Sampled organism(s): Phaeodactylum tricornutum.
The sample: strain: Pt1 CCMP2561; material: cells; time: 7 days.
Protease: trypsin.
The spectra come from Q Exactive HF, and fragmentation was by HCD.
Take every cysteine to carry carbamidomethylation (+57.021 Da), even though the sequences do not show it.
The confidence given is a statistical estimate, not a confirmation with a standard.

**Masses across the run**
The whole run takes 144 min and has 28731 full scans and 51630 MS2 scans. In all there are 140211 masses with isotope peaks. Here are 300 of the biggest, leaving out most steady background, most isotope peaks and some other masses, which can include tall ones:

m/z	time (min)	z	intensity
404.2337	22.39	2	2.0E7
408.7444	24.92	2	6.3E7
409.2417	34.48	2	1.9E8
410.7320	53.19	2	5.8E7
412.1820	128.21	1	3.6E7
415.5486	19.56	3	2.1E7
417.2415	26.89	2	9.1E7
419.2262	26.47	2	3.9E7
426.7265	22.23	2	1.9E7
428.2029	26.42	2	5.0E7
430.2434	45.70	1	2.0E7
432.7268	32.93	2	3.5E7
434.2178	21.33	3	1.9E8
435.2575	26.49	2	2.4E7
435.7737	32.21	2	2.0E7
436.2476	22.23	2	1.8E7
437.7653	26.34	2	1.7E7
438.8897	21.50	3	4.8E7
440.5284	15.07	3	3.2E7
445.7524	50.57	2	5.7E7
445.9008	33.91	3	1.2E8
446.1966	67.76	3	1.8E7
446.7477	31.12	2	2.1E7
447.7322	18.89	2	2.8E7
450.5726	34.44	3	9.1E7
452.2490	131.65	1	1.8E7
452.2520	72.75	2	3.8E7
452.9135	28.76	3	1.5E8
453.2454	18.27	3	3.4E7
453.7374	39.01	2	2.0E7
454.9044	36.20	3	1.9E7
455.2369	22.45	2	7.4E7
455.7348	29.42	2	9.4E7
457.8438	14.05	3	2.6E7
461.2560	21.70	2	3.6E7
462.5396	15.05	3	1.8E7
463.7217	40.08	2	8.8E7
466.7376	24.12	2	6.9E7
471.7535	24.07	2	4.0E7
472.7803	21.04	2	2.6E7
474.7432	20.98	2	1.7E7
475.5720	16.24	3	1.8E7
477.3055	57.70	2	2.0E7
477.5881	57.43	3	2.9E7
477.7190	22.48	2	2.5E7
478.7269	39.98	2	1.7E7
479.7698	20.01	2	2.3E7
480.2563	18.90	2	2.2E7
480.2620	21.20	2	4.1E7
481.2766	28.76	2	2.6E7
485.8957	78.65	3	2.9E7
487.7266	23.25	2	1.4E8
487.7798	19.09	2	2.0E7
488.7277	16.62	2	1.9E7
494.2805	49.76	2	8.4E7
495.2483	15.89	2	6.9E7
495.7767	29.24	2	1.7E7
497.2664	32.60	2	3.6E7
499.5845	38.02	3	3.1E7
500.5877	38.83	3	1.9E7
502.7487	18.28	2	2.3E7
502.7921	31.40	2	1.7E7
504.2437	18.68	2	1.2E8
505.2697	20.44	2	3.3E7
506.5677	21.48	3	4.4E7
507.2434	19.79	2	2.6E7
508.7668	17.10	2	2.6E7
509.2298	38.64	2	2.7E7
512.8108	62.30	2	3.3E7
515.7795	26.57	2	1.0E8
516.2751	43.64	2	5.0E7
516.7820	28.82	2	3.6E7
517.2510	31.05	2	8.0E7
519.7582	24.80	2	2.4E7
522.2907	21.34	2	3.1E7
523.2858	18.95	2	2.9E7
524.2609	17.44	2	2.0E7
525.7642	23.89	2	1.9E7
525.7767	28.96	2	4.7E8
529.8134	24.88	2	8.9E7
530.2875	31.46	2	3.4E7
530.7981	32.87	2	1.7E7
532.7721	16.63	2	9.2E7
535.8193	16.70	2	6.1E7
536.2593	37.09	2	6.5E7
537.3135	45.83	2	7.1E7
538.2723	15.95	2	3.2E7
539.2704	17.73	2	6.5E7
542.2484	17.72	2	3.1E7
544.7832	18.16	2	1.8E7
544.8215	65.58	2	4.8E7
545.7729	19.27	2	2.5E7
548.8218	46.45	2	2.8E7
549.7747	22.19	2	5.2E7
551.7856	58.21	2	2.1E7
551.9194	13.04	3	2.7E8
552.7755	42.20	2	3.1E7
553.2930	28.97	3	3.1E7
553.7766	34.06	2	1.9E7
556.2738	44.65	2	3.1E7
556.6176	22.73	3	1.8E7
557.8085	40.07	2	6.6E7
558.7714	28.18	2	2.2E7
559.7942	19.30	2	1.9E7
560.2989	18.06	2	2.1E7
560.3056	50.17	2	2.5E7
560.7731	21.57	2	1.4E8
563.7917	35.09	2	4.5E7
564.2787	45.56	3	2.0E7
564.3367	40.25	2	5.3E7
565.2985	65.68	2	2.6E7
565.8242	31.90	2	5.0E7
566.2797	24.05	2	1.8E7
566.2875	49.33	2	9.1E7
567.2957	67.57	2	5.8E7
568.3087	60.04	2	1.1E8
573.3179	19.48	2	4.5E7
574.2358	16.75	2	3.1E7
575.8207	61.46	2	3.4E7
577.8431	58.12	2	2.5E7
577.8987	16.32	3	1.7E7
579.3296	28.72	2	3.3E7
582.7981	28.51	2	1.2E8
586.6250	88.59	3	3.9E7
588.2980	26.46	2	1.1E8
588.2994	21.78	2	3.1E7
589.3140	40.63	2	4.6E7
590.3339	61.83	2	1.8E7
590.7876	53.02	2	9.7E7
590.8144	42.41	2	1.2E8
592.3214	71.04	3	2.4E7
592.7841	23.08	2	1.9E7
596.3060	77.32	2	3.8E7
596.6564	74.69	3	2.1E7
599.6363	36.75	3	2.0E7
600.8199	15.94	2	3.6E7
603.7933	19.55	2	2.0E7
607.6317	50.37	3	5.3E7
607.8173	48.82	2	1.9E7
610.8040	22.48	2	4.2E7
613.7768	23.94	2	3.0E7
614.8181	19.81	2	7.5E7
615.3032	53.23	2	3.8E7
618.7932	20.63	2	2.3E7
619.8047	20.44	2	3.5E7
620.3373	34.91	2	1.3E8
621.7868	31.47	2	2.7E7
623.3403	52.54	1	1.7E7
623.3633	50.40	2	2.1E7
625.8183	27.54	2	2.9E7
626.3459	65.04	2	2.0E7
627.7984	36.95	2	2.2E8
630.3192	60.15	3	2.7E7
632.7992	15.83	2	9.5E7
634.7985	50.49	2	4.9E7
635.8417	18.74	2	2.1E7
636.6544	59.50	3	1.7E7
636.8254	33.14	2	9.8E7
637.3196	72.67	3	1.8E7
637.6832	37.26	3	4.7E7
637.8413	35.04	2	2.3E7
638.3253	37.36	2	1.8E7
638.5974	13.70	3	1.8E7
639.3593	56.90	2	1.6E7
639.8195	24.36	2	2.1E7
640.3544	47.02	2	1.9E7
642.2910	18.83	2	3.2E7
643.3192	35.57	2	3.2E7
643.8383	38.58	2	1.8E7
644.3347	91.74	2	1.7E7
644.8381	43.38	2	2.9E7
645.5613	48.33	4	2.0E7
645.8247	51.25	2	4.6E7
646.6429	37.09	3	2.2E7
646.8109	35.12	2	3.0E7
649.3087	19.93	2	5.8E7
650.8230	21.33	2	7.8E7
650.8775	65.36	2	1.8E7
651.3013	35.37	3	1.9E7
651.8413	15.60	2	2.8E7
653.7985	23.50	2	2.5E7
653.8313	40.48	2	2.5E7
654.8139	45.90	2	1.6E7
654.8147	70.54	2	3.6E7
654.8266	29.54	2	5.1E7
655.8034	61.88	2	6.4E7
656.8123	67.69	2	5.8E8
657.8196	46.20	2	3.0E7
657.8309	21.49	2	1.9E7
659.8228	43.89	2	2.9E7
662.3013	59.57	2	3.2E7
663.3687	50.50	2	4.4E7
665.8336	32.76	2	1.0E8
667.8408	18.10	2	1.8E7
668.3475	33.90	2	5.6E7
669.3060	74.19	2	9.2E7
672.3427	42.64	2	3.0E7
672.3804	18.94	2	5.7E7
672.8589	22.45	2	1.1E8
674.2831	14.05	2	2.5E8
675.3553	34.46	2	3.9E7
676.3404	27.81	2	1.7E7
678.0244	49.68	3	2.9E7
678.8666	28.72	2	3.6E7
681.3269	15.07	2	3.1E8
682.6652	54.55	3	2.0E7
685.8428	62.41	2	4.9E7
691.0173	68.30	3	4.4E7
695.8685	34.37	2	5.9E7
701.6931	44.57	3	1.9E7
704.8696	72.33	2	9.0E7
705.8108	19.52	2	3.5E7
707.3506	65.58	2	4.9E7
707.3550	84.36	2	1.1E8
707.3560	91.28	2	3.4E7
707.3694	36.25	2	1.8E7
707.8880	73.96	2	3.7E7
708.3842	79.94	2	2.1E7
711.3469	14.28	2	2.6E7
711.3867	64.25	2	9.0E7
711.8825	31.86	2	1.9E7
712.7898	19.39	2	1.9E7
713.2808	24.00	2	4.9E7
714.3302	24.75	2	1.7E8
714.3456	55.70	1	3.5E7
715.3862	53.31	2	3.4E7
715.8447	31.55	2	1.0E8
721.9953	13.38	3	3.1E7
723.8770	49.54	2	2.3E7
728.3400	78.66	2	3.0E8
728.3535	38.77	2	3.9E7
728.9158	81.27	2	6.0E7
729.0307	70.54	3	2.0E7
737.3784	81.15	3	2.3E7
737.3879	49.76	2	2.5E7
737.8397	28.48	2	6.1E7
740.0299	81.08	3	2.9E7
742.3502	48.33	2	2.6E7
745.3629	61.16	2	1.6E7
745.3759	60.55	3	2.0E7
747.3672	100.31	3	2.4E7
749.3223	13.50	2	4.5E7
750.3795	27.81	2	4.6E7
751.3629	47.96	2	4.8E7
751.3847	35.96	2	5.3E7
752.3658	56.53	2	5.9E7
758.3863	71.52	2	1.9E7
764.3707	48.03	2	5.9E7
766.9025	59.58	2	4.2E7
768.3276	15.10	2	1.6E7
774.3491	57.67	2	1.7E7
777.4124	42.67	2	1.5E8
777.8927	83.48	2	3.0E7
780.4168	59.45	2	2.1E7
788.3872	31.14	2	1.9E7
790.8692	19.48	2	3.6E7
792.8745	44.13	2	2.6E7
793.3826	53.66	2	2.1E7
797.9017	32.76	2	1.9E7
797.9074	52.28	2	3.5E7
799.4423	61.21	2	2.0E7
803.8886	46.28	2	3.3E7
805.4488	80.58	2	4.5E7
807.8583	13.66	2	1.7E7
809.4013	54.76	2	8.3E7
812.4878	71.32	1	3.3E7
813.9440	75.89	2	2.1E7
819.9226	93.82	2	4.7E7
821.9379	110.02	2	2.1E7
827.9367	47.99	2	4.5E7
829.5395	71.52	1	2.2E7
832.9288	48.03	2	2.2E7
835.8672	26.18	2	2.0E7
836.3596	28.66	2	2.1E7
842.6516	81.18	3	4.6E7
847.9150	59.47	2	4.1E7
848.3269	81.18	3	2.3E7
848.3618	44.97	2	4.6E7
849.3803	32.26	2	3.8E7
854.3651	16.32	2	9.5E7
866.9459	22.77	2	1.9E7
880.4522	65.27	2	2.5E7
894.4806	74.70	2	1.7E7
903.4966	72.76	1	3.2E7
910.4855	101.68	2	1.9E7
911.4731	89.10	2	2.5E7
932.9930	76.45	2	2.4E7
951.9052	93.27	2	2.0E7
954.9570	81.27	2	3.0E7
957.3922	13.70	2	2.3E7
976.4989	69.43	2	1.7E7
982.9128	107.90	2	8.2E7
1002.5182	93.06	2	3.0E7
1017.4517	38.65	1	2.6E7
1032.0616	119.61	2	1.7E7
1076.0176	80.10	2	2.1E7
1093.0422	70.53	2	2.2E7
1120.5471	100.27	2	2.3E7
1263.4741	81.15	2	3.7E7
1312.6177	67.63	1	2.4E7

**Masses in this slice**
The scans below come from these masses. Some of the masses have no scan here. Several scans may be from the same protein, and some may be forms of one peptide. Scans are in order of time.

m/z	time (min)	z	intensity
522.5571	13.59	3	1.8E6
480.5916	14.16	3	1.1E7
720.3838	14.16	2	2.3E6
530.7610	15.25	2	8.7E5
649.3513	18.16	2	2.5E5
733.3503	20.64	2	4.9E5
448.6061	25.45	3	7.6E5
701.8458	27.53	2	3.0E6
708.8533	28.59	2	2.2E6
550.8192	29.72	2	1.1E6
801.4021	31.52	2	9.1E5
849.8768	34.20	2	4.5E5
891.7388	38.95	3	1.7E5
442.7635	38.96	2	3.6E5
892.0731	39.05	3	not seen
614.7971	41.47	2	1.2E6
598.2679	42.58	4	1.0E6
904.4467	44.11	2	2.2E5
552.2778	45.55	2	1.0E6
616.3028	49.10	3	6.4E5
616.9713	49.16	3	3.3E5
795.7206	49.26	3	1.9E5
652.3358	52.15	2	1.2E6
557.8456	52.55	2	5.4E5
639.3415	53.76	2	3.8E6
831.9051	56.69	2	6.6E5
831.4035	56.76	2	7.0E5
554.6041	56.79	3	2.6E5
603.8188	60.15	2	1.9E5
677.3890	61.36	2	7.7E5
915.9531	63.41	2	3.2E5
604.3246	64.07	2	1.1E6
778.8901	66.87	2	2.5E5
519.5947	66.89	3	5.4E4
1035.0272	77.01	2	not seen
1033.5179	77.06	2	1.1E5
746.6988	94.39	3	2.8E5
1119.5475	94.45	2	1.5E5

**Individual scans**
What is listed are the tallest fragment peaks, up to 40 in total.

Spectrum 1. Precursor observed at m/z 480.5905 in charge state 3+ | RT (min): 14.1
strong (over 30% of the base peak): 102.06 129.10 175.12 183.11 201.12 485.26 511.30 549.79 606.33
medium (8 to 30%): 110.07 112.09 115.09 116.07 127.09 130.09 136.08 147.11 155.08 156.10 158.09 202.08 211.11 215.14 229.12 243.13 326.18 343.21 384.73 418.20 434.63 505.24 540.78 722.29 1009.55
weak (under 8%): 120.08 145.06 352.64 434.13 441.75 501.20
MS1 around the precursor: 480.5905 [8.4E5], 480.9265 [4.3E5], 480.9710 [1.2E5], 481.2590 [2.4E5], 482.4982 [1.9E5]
Top candidate: EVLESNTRPAPAR
Reliability: high
Annotation:
102.06,a(1)
112.09,immonium R-NH3
158.09,y(1)-NH3
175.12,y(1)
201.12,a(2)
202.08,int. SN
211.11,b(2)-H2O
215.14,int. LE-CO
229.12,b(2)
243.13,int. LE
326.18,y(3)-NH3
343.21,y(3)
384.73,y(7)++
441.75,y(8)++
485.26,y(9)++
511.30,y(5)
549.79,y(10)++
606.33,y(11)++

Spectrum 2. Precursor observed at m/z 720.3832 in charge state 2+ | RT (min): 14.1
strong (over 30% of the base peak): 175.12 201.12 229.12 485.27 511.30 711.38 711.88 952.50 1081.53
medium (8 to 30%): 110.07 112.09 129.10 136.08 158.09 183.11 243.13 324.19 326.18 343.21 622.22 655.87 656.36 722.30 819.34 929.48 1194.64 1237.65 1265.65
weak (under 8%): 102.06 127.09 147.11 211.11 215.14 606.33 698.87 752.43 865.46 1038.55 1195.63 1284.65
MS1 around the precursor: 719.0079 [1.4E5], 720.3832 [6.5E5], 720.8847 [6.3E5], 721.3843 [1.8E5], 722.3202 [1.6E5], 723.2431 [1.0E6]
Same neutral mass as scan 1, at another charge and at about the same time. Recurring here: that scan's b(2), y(1), y(3), y(5), y(9)++ and y(11)++.
Top candidate: EVLESNTRPAPAR
Reliability: high
Annotation:
102.06,a(1)
112.09,immonium R-NH3
158.09,y(1)-NH3
175.12,y(1)
201.12,a(2)
211.11,b(2)-H2O
215.14,int. LE-CO
229.12,b(2)
243.13,int. LE
324.19,b(3)-H2O
326.18,y(3)-NH3
343.21,y(3)
485.27,y(9)++
511.30,y(5)
606.33,y(11)++
655.87,y(12)++
711.38,prec-H2O++
711.88,prec-NH3++
865.46,y(8)-NH3
929.48,b(8)
952.50,y(9)-NH3
1081.53,y(10)-NH3
1237.65,a(12)
1265.65,b(12)

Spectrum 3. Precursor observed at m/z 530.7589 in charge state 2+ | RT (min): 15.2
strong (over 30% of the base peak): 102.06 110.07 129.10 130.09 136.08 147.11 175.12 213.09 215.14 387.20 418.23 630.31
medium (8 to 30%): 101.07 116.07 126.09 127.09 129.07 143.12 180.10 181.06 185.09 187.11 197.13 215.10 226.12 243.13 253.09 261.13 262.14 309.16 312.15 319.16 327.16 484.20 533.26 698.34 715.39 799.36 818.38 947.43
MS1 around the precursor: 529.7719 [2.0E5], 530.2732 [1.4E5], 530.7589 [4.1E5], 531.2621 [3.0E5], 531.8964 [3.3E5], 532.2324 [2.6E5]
Top candidate: LESTPDVGDK
Reliability: high
Annotation:
102.06,immonium E
129.10,y(1)-H2O
130.09,y(1)-NH3
147.11,y(1)
185.09,int. PD-CO
187.11,int. DV-CO
213.09,int. PD
215.10,int. DV
215.14,a(2)
243.13,b(2)
262.14,y(2)
312.15,b(3)-H2O
319.16,y(3)
418.23,y(4)
484.20,int. PDVGD
533.26,y(5)
630.31,y(6)
818.38,y(8)
947.43,y(9)

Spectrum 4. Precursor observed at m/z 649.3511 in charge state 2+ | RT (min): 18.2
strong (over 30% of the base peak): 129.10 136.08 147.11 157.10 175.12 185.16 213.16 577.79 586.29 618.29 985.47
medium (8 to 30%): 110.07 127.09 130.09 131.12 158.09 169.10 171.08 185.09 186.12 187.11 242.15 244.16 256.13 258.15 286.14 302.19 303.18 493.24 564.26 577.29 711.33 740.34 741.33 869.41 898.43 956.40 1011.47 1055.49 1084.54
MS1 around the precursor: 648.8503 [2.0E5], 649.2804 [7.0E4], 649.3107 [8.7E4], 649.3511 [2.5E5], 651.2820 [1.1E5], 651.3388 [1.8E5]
Top candidate: VLVSTQEHIDR at M+1
Reliability: medium
Annotation:
110.07,immonium H
158.09,y(1)-NH3
175.12,y(1)
185.16,a(2)
213.16,b(2)
493.24,y(8)++
898.43,y(7)
985.47,y(8)
1084.54,y(9)

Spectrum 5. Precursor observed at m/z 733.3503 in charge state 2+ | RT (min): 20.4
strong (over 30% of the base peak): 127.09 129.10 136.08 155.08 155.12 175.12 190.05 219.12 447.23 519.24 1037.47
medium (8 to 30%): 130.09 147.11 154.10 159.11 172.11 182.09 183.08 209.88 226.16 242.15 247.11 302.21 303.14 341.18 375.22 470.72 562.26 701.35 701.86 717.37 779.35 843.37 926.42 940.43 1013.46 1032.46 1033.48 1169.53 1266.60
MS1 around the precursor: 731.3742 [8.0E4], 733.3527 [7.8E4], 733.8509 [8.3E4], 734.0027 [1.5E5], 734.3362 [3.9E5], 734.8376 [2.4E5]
Top candidate: QAPGVSFSSQQSDK
Reliability: fairly high
Annotation:
129.10,y(1)-H2O
130.09,y(1)-NH3
147.11,y(1)
172.11,a(2)
182.09,b(2)-H2O
183.08,b(2)-NH3
779.35,y(7)
926.42,y(8)
1013.46,y(9)
1169.53,y(11)
1266.60,y(12)

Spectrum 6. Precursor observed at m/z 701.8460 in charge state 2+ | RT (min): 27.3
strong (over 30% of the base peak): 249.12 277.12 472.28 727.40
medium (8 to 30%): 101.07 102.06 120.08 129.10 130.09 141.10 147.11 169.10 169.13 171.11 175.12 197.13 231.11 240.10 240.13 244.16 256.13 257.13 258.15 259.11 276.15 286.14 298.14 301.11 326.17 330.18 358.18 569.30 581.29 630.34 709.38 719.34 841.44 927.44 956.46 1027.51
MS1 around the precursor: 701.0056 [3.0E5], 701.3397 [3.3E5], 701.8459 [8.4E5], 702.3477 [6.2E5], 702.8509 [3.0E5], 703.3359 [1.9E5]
Top candidate: EFVADNPGTPVEK
Reliability: high
Annotation:
102.06,a(1)
120.08,immonium F
129.10,y(1)-H2O
130.09,y(1)-NH3
147.11,y(1)
169.13,int. PV-CO
171.11,int. VA
197.13,int. PV
249.12,a(2)
256.13,int. PGT
258.15,y(2)-H2O
259.11,b(2)-H2O
276.15,y(2)
277.12,b(2)
286.14,int. VAD
301.11,int. ADN
326.17,int. PVE
358.18,b(3)-H2O
472.28,y(4)
581.29,int. PGTPVE
630.34,y(6)
709.38,y(7)-H2O
727.40,y(7)
841.44,y(8)
956.46,y(9)
1027.51,y(10)

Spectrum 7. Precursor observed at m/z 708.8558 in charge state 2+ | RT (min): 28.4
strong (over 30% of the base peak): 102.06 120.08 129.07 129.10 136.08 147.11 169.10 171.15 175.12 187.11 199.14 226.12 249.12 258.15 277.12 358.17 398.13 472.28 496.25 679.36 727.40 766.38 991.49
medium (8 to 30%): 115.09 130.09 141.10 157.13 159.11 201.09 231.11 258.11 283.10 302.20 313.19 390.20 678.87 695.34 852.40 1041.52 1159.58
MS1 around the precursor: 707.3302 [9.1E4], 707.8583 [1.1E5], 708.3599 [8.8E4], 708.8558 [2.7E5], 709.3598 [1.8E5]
Top candidate: EFVAENPGTPVEK
Reliability: fairly high
Annotation:
102.06,a(1)
120.08,immonium F
129.10,y(1)-H2O
130.09,y(1)-NH3
147.11,y(1)
249.12,a(2)
258.15,y(2)-H2O
277.12,b(2)
358.17,b(3)-H2O
472.28,y(4)
727.40,y(7)
1041.52,y(10)

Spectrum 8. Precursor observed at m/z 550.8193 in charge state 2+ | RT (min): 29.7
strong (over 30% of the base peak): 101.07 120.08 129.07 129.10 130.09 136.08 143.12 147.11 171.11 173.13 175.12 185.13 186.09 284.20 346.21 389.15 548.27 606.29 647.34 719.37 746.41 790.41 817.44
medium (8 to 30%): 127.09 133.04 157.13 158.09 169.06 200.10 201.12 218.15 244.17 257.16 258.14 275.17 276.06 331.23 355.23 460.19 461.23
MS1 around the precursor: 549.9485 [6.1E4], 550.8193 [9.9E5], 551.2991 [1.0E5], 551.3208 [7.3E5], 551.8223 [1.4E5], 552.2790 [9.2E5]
Top candidate: AVIAVVSDAQK
Reliability: high
Annotation:
101.07,immonium Q
129.10,y(1)-H2O
130.09,y(1)-NH3
143.12,a(2)
147.11,y(1)
157.13,int. IA-CO
171.11,b(2)
185.13,int. IA
200.10,int. AQ
257.16,y(2)-H2O
258.14,y(2)-NH3
275.17,y(2)
284.20,b(3)
346.21,y(3)
355.23,b(4)
461.23,y(4)
548.27,y(5)
647.34,y(6)
746.41,y(7)
817.44,y(8)

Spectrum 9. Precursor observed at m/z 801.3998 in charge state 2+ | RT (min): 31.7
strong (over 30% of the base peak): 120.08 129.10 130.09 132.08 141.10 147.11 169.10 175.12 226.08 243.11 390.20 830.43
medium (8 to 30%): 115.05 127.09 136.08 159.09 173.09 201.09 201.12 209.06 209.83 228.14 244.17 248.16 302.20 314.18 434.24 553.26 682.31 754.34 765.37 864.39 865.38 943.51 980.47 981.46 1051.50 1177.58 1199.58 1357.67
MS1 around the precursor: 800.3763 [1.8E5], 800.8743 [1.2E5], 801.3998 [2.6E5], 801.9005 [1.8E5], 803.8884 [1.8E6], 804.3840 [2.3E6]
Top candidate: APAGQANQVTTEWTK
Reliability: fairly high
Annotation:
129.10,y(1)-H2O
130.09,y(1)-NH3
141.10,a(2)
147.11,y(1)
159.09,immonium W
169.10,b(2)
248.16,y(2)
434.24,y(3)
765.37,y(6)
1177.58,y(10)

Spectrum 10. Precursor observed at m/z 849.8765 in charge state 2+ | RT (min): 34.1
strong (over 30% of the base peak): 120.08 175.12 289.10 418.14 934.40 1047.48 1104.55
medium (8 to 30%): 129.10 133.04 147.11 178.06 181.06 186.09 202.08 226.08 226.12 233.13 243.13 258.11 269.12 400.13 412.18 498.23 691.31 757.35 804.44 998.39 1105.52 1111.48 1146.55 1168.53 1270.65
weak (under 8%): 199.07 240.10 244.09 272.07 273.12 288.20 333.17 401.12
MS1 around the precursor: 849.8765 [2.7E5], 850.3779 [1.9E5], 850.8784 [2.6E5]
Top candidate: CQEIPQADFSTM(ox)QK
Reliability: fairly high
Annotation:
120.08,immonium F
129.10,y(1)-H2O
133.04,a(1)
147.11,y(1)
272.07,b(2)-NH3
289.10,b(2)
400.13,b(3)-H2O
412.18,int. PQAD
418.14,b(3)
757.35,y(6)
1168.53,y(10)

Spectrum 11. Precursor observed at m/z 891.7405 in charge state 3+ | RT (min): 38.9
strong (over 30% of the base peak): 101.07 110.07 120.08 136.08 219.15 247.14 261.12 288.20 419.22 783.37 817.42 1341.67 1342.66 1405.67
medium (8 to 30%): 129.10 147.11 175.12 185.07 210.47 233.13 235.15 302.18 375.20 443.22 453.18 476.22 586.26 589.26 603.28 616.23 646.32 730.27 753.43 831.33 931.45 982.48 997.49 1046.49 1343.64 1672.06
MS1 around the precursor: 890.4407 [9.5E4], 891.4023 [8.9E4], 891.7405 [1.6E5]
Top candidate: ADEHYNTPINSSCSVTLHQDDLR at M+1
Reliability: fairly high
Annotation:
101.07,immonium Q
110.07,immonium H
136.08,immonium Y
175.12,y(1)
288.20,y(2)
453.18,b(4)
616.23,b(5)
646.32,y(5)
730.27,b(6)
783.37,y(6)
831.33,b(7)
997.49,y(8)
1343.64,y(11)

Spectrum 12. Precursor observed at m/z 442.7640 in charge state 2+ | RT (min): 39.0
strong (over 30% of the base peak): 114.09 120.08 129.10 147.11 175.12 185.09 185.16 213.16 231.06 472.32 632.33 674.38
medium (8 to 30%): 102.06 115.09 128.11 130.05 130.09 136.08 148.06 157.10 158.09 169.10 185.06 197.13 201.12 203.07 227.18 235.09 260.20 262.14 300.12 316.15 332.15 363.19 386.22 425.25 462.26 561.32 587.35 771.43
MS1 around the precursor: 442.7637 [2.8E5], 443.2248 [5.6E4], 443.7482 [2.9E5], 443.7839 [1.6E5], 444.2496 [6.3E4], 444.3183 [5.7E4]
Top candidate: LPSDLAIR
Reliability: high
Annotation:
158.09,y(1)-NH3
175.12,y(1)
300.12,int. PSD
316.15,int. SDL
386.22,y(7)++
472.32,y(4)
587.35,y(5)
674.38,y(6)
771.43,y(7)

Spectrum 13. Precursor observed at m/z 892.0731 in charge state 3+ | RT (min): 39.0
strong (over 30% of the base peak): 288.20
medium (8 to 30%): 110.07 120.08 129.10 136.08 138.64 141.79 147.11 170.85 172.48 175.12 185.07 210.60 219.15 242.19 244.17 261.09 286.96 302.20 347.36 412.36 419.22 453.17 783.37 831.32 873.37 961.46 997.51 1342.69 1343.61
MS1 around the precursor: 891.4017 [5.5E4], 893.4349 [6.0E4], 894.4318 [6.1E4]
Top candidate: ADEHYNTPINSSCSVTLHQDDLR at M+2
Reliability: fairly high
Annotation:
110.07,immonium H
136.08,immonium Y
175.12,y(1)
288.20,y(2)
453.17,b(4)
783.37,y(6)
831.32,b(7)
997.51,y(8)

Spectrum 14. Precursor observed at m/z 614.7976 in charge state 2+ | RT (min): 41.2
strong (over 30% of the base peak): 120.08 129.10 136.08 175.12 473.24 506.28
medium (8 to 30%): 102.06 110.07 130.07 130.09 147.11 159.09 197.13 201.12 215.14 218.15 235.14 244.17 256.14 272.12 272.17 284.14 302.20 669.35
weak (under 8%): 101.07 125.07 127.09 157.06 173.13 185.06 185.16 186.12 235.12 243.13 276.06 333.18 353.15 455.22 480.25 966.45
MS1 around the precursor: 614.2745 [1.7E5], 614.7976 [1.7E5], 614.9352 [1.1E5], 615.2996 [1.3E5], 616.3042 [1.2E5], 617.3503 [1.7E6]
Top candidate: VYDNGSLFDAK
Reliability: high
Annotation:
120.08,immonium F
129.10,y(1)-H2O
130.09,y(1)-NH3
136.08,immonium Y
147.11,y(1)
201.12,y(2)-NH3
218.15,y(2)
235.14,a(2)
333.18,y(3)
480.25,y(4)
966.45,y(9)

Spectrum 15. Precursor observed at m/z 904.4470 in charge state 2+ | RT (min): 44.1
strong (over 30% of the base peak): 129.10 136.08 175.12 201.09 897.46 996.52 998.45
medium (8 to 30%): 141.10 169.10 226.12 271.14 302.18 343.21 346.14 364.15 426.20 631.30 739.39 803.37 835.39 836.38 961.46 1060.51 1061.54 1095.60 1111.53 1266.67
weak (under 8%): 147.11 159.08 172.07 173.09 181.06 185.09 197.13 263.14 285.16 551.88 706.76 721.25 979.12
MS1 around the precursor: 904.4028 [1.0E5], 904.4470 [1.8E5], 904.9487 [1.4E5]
Top candidate: EAYLGNVVSAGM(ox)GQAPAR at M+1
Reliability: medium
Annotation:
136.08,immonium Y
141.10,int. AP-CO
159.08,int. SA
169.10,int. AP
172.07,int. GN
173.09,a(2)
175.12,y(1)
201.09,b(2)
271.14,int. GNV
285.16,int. LGN
343.21,y(3)
346.14,b(3)-H2O
364.15,b(3)
739.39,y(8)-CH4SO
803.37,y(8)
897.46,y(10)-CH4SO
961.46,y(10)
996.52,y(11)-CH4SO
1060.51,y(11)
1061.54,b(11)

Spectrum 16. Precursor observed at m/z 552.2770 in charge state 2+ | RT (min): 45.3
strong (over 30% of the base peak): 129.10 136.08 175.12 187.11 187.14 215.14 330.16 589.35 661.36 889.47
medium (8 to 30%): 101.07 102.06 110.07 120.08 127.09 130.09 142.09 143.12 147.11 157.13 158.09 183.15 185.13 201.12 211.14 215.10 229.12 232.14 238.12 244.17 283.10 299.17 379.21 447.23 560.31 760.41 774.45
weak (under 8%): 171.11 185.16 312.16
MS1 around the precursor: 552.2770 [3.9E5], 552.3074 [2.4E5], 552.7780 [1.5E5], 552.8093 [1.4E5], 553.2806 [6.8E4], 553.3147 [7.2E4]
Top candidate: DVEGNPIFGR
Reliability: high
Annotation:
102.06,immonium E
120.08,immonium F
158.09,y(1)-NH3
175.12,y(1)
187.11,a(2)
215.10,b(2)
232.14,y(2)
379.21,y(3)
589.35,y(5)
760.41,y(7)

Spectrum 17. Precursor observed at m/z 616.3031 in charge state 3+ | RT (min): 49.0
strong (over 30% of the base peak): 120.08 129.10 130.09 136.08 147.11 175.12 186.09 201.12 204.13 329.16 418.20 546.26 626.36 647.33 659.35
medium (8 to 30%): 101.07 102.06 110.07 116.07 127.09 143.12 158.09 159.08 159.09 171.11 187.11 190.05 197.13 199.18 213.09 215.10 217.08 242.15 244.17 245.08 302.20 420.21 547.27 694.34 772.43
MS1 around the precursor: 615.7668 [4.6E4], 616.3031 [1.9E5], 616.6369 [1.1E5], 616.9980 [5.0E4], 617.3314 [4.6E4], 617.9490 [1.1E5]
Top candidate: GQIEM(ox)VNDTALIQAGDR
Reliability: fairly high
Annotation:
101.07,immonium Q
102.06,immonium E
158.09,a(2)
175.12,y(1)
186.09,b(2)
329.16,y(3)-H2O
418.20,y(4)
546.26,y(5)
659.35,y(6)
772.43,y(7)

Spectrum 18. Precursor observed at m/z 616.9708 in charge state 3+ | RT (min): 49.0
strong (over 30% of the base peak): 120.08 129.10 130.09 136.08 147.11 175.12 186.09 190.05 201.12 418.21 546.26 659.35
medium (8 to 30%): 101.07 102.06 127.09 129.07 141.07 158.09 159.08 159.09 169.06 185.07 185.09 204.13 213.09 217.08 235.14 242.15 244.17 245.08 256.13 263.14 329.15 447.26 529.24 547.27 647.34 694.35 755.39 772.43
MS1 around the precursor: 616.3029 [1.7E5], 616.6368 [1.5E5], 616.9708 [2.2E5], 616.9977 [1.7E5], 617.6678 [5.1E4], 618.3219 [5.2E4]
Top candidate: GQIEM(ox)VNDTALIQAGDR at M+2
Reliability: fairly high
Annotation:
101.07,immonium Q
102.06,immonium E
158.09,a(2)
169.06,b(2)-NH3
175.12,y(1)
186.09,b(2)
329.15,y(3)-H2O
418.21,y(4)
529.24,y(5)-NH3
546.26,y(5)
659.35,y(6)
755.39,y(7)-NH3
772.43,y(7)

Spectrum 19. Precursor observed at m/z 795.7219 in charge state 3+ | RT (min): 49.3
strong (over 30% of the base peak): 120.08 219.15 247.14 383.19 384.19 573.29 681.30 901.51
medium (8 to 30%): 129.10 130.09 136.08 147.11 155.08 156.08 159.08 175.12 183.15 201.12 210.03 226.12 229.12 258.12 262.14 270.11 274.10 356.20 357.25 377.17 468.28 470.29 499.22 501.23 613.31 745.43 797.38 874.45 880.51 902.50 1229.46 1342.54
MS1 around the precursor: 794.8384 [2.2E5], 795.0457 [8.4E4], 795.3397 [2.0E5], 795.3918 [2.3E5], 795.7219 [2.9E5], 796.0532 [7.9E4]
Top candidate: none found

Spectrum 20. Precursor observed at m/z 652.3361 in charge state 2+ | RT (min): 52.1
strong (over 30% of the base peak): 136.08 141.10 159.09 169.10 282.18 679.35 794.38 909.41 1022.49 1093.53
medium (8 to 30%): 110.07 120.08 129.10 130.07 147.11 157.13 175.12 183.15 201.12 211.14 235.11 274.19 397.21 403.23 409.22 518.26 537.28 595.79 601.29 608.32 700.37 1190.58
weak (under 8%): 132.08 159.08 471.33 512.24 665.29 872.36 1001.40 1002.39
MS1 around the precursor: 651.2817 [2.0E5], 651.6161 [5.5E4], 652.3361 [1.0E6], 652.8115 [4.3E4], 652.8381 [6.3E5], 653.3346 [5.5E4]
Top candidate: IPAIDDAAQFSR
Reliability: high
Annotation:
120.08,immonium F
141.10,int. PA-CO
169.10,int. PA
175.12,y(1)
183.15,a(2)
211.14,b(2)
235.11,int. FS
282.18,b(3)
397.21,int. PAID
409.22,y(3)
512.24,int. PAIDD
537.28,y(4)
595.79,y(11)++
608.32,y(5)
679.35,y(6)
794.38,y(7)
909.41,y(8)
1022.49,y(9)
1093.53,y(10)
1190.58,y(11)
Another precursor seems to contribute: DATFHGADGEWVM(ox)DEVR, 3+, precursor 650.95. Ions: y(2) 274.19, y(3) 403.23, y(4) 518.26, y(5) 665.29, b(10) 1001.40

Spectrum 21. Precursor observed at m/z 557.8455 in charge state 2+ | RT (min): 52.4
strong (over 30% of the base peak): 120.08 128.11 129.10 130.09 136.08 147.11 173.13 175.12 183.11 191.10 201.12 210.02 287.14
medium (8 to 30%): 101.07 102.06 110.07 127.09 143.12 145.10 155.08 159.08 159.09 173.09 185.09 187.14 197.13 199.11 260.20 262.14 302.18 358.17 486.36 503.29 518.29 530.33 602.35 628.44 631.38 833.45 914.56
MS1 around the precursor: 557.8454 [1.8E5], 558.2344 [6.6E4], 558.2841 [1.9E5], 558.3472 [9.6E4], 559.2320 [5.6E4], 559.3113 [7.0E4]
Top candidate: VTASQAALLLK
Reliability: high
Annotation:
101.07,immonium Q
129.10,y(1)-H2O
130.09,y(1)-NH3
147.11,y(1)
173.13,a(2)
183.11,b(2)-H2O
201.12,b(2)
260.20,y(2)
486.36,y(4)
628.44,y(6)
914.56,y(9)

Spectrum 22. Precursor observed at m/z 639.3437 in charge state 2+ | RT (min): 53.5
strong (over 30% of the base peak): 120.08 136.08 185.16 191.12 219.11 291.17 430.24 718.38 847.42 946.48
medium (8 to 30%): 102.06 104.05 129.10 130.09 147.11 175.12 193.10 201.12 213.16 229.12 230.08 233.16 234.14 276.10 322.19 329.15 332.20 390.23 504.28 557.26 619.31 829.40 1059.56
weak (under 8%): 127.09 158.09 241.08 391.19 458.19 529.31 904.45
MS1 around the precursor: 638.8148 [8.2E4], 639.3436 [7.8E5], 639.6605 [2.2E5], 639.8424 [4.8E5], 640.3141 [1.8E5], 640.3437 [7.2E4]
Top candidate: AFIVEVDNVGSK
Reliability: high
Annotation:
102.06,immonium E
120.08,immonium F
129.10,y(1)-H2O
130.09,y(1)-NH3
147.11,y(1)
185.16,int. IV-CO
191.12,a(2)
201.12,int. VE-CO
213.16,int. IV
219.11,b(2)
229.12,int. VE
230.08,int. DN
234.14,y(2)
291.17,y(3)
329.15,int. VDN
332.20,b(3)
390.23,y(4)
458.19,int. EVDN
504.28,y(5)
619.31,y(6)
718.38,y(7)
829.40,y(8)-H2O
847.42,y(8)
946.48,y(9)

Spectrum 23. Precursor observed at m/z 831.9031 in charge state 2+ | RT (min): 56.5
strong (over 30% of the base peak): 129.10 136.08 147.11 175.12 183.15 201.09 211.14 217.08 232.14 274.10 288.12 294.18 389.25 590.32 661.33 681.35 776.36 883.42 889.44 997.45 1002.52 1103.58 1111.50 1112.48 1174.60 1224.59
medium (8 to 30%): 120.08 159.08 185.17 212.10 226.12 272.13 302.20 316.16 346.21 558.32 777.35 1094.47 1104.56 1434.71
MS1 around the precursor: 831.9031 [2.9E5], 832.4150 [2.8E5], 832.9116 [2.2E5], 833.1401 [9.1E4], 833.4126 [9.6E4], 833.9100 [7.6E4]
Top candidate: TDAEAATLLDSNIDGR at M+1
Reliability: high
Annotation:
175.12,y(1)
217.08,b(2)
232.14,y(2)
272.13,int. AEA
288.12,b(3)
661.33,y(6)
776.36,y(7)
889.44,y(8)
1002.52,y(9)
1103.58,y(10)
1174.60,y(11)

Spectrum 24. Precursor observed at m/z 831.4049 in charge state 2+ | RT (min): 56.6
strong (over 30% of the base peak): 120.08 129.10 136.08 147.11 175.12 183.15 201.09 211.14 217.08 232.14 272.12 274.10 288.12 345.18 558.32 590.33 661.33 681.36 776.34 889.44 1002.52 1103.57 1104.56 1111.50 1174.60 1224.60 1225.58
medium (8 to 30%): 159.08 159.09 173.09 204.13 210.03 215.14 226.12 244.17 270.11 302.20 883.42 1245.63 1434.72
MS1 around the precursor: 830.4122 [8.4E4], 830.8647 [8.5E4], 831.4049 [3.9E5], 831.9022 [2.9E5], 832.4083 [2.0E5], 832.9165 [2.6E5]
Top candidate: TDAEAATLLDSNIDGR
Reliability: high
Annotation:
175.12,y(1)
217.08,b(2)
232.14,y(2)
270.11,b(3)-H2O
272.12,int. AEA
288.12,b(3)
661.33,y(6)
776.34,y(7)
889.44,y(8)
1002.52,y(9)
1103.57,y(10)
1174.60,y(11)
1245.63,y(12)

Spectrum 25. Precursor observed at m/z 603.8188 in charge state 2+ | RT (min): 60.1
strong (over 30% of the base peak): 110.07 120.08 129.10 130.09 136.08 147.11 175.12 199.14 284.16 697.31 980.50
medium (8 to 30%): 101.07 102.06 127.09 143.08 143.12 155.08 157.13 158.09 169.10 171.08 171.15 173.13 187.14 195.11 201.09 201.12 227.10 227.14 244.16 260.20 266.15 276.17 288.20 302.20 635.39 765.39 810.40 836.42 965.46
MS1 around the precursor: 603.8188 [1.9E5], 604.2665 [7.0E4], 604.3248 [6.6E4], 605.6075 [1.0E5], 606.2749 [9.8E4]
Top candidate: unassigned

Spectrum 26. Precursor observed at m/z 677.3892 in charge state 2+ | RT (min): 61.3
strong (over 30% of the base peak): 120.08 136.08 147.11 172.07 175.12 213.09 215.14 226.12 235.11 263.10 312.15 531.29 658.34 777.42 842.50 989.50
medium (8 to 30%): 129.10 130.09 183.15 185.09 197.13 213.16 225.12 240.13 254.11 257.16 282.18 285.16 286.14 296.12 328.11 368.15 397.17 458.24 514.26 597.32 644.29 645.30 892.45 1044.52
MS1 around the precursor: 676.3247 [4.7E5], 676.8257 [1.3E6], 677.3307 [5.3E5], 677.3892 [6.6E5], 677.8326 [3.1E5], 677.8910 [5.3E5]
Top candidate: GNIAGVPIASVEVK
Reliability: fairly high
Annotation:
129.10,y(1)-H2O
130.09,y(1)-NH3
147.11,y(1)
172.07,b(2)
257.16,a(3)
285.16,b(3)
842.50,y(8)

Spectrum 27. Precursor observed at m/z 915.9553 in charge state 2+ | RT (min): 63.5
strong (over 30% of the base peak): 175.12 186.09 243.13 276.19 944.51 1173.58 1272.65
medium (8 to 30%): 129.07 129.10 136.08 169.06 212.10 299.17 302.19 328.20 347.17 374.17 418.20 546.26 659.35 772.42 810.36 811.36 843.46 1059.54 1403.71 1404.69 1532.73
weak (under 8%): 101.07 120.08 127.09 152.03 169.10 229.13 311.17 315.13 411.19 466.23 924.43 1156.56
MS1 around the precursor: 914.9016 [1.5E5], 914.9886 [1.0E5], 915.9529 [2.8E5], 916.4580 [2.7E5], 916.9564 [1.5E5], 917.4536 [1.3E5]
Against scan 17, the neutral mass is about 15.99 Da lighter. Shared peaks include scan 17's b(2), y(1), y(4), y(5), y(6) and y(7).
Top candidate: GQIEMVNDTALIQAGDR
Reliability: high
Annotation:
101.07,immonium Q
129.07,int. AG
169.06,b(2)-NH3
175.12,y(1)
186.09,b(2)
243.13,int. IE
299.17,b(3)
347.17,y(3)
374.17,int. IEM
411.19,b(4)-NH3
418.20,y(4)
546.26,y(5)
659.35,y(6)
772.42,y(7)
843.46,y(8)
944.51,y(9)
1059.54,y(10)
1156.56,y(11)-NH3
1173.58,y(11)
1272.65,y(12)
1403.71,y(13)
1532.73,y(14)

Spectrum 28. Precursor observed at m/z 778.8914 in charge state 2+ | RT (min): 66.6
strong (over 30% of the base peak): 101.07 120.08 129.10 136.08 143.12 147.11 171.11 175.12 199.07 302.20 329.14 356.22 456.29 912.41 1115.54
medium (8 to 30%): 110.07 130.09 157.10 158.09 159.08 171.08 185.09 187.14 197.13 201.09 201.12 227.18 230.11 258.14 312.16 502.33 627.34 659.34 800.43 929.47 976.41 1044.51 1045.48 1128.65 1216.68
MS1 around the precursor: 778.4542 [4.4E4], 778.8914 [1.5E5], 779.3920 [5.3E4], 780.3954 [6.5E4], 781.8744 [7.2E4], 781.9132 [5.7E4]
Top candidate: AEQLADEASWPALR
Reliability: high
Annotation:
101.07,immonium Q
158.09,y(1)-NH3
175.12,y(1)
201.09,b(2)
329.14,b(3)
456.29,y(4)
800.43,y(7)
929.47,y(8)
1044.51,y(9)
1115.54,y(10)

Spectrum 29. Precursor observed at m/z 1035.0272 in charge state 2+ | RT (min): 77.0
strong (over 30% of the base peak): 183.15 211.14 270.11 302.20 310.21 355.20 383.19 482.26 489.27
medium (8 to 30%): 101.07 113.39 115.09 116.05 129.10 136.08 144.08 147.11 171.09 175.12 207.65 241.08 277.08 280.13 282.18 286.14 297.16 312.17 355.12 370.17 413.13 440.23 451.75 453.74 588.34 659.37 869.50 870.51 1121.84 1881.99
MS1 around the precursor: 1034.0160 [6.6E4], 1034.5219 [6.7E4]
Top candidate: GDPLVVDQDEEPLAVNLDK at M+3
Reliability: fairly high
Annotation:
101.07,immonium Q
129.10,y(1)-H2O
147.11,y(1)
270.11,b(3)
282.18,int. PLA
310.21,int. PLV
383.19,b(4)
482.26,b(5)
489.27,y(4)
588.34,y(5)
659.37,y(6)
869.50,y(8)

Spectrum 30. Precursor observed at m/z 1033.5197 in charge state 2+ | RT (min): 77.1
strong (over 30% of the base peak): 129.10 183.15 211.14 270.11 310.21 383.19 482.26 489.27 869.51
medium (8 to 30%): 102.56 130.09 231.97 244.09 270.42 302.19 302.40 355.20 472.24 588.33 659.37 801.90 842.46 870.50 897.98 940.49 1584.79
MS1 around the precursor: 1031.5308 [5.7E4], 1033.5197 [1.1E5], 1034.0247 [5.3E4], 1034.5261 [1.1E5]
Top candidate: GDPLVVDQDEEPLAVNLDK
Reliability: fairly high
Annotation:
129.10,y(1)-H2O
130.09,y(1)-NH3
183.15,int. PL-CO
211.14,int. PL
244.09,int. DQ
270.11,b(3)
310.21,int. PLV
355.20,a(4)
383.19,b(4)
472.24,y(4)-NH3
482.26,b(5)
489.27,y(4)
588.33,y(5)
659.37,y(6)
869.51,y(8)
1584.79,y(14)

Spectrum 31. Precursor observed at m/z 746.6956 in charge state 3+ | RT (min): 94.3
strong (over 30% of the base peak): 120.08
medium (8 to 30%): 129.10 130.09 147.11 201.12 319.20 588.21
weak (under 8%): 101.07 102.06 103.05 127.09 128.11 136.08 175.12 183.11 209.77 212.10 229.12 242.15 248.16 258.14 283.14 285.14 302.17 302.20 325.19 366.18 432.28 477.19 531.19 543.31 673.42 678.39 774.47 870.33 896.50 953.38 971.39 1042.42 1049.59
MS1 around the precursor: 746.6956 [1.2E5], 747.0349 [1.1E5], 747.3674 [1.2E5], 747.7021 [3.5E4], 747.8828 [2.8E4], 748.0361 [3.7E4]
Top candidate: GPTGCDPGQTAFFQTLQIATK
Reliability: fairly high
Annotation:
101.07,immonium Q
120.08,immonium F
127.09,a(2)
129.10,y(1)-H2O
130.09,y(1)-NH3
147.11,y(1)
242.15,int. LQ
248.16,y(2)
283.14,int. PGQ
302.17,y(3)-NH3
319.20,y(3)
366.18,int. AFF
432.28,y(4)
531.19,int. PTGCD
543.31,y(5)-NH3
588.21,b(6)
673.42,y(6)
774.47,y(7)
870.33,b(9)
953.38,b(10)-H2O
971.39,b(10)
1042.42,b(11)
1049.59,y(9)

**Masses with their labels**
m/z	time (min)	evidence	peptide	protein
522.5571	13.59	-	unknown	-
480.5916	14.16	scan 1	EVLESNTRPAPAR	Large ribosomal subunit protein uL10-like insertion domain-containing protein (A0A8J9X1H6)
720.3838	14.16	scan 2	EVLESNTRPAPAR	Large ribosomal subunit protein uL10-like insertion domain-containing protein (A0A8J9X1H6)
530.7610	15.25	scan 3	LESTPDVGDK	Long-chain acyl-CoA synthetase 1 (U5TUL9)
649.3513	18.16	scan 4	VLVSTQEHIDR at M+1 (uncertain)	Isocitrate lyase (B7G518), if the peptide is right
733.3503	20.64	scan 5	QAPGVSFSSQQSDK	Isocitrate lyase (B7G518)
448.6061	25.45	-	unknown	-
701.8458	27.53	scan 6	EFVADNPGTPVEK	Large ribosomal subunit protein uL10-like insertion domain-containing protein (A0A8J9X1H6)
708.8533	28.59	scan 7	EFVAENPGTPVEK	a variant or close relative of Large ribosomal subunit protein uL10-like insertion domain-containing protein (A0A8J9X1H6)
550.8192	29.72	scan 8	AVIAVVSDAQK	Diphosphomevalonate decarboxylase (A0A8J9SP24)
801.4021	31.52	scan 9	APAGQANQVTTEWTK	Isocitrate lyase (B7G518)
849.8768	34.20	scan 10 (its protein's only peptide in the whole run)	CQEIPQADFSTM(ox)QK	Rieske domain-containing protein (A0A8J9TPU2) (rests on one peptide)
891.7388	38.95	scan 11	ADEHYNTPINSSCSVTLHQDDLR at M+1	Diphosphomevalonate decarboxylase (A0A8J9SP24)
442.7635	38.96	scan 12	LPSDLAIR	Acetyl-CoA C-acetyltransferase (A0A8J9SS46)
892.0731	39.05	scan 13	ADEHYNTPINSSCSVTLHQDDLR at M+2	Diphosphomevalonate decarboxylase (A0A8J9SP24)
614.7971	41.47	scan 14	VYDNGSLFDAK	Large ribosomal subunit protein uL10-like insertion domain-containing protein (A0A8J9X1H6)
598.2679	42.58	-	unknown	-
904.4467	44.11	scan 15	EAYLGNVVSAGM(ox)GQAPAR at M+1 (uncertain)	Acetyl-CoA C-acetyltransferase (A0A8J9SS46), if the peptide is right
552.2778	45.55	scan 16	DVEGNPIFGR	Long-chain acyl-CoA synthetase 1 (U5TUL9)
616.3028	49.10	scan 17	GQIEM(ox)VNDTALIQAGDR	Large ribosomal subunit protein uL10-like insertion domain-containing protein (A0A8J9X1H6)
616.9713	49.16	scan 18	GQIEM(ox)VNDTALIQAGDR at M+2	Large ribosomal subunit protein uL10-like insertion domain-containing protein (A0A8J9X1H6)
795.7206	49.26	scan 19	unknown	-
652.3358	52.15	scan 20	IPAIDDAAQFSR	Isocitrate lyase (B7G518)
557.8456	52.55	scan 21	VTASQAALLLK	Large ribosomal subunit protein uL10-like insertion domain-containing protein (A0A8J9X1H6)
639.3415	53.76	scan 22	AFIVEVDNVGSK	Large ribosomal subunit protein uL10-like insertion domain-containing protein (A0A8J9X1H6)
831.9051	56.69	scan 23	TDAEAATLLDSNIDGR at M+1	Isocitrate lyase (B7G518)
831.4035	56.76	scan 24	TDAEAATLLDSNIDGR	Isocitrate lyase (B7G518)
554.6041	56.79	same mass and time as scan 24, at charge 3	TDAEAATLLDSNIDGR	Isocitrate lyase (B7G518)
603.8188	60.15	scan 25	unknown	-
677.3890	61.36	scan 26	GNIAGVPIASVEVK	Long-chain acyl-CoA synthetase 1 (U5TUL9)
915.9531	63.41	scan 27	GQIEMVNDTALIQAGDR	Large ribosomal subunit protein uL10-like insertion domain-containing protein (A0A8J9X1H6)
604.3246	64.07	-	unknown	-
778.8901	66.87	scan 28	AEQLADEASWPALR	Diphosphomevalonate decarboxylase (A0A8J9SP24)
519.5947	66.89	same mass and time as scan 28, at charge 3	AEQLADEASWPALR	Diphosphomevalonate decarboxylase (A0A8J9SP24)
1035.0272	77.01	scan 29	GDPLVVDQDEEPLAVNLDK at M+3	Acetyl-CoA C-acetyltransferase (A0A8J9SS46)
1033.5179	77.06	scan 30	GDPLVVDQDEEPLAVNLDK	Acetyl-CoA C-acetyltransferase (A0A8J9SS46)
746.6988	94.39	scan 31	GPTGCDPGQTAFFQTLQIATK	Large ribosomal subunit protein uL10-like insertion domain-containing protein (A0A8J9X1H6)
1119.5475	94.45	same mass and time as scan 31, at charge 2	GPTGCDPGQTAFFQTLQIATK	Large ribosomal subunit protein uL10-like insertion domain-containing protein (A0A8J9X1H6)

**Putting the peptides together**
- Scans 1, 2, 6, 7, 14, 17, 18, 21, 22, 27 and 31: 8 peptides of Large ribosomal subunit protein uL10-like insertion domain-containing protein (PTTT1_LOCUS16988, A0A8J9X1H6) or of its close relatives.
- Scans 3, 16 and 26: 3 peptides of Long-chain acyl-CoA synthetase 1 (U5TUL9). These scans cover residues 480-503 and 515-524 of its 721 residues.
- Scans 5, 9, 20, 23 and 24: 4 peptides of Isocitrate lyase (PHATRDRAFT_51088, B7G518). These scans cover residues 99-112, 298-313, 336-350 and 452-463 of its 593 residues. Scan 4 may belong here too.
- Scans 8, 11, 13 and 28: 3 peptides of Diphosphomevalonate decarboxylase (PTTT1_LOCUS6093, A0A8J9SP24). These scans cover residues 29-51 and 199-223 of its 415 residues.
- Scans 12, 29 and 30: 2 peptides of Acetyl-CoA C-acetyltransferase (PTTT1_LOCUS37150, A0A8J9SS46). These scans cover residues 41-48 and 211-229 of its 396 residues. Scan 15 may belong here too.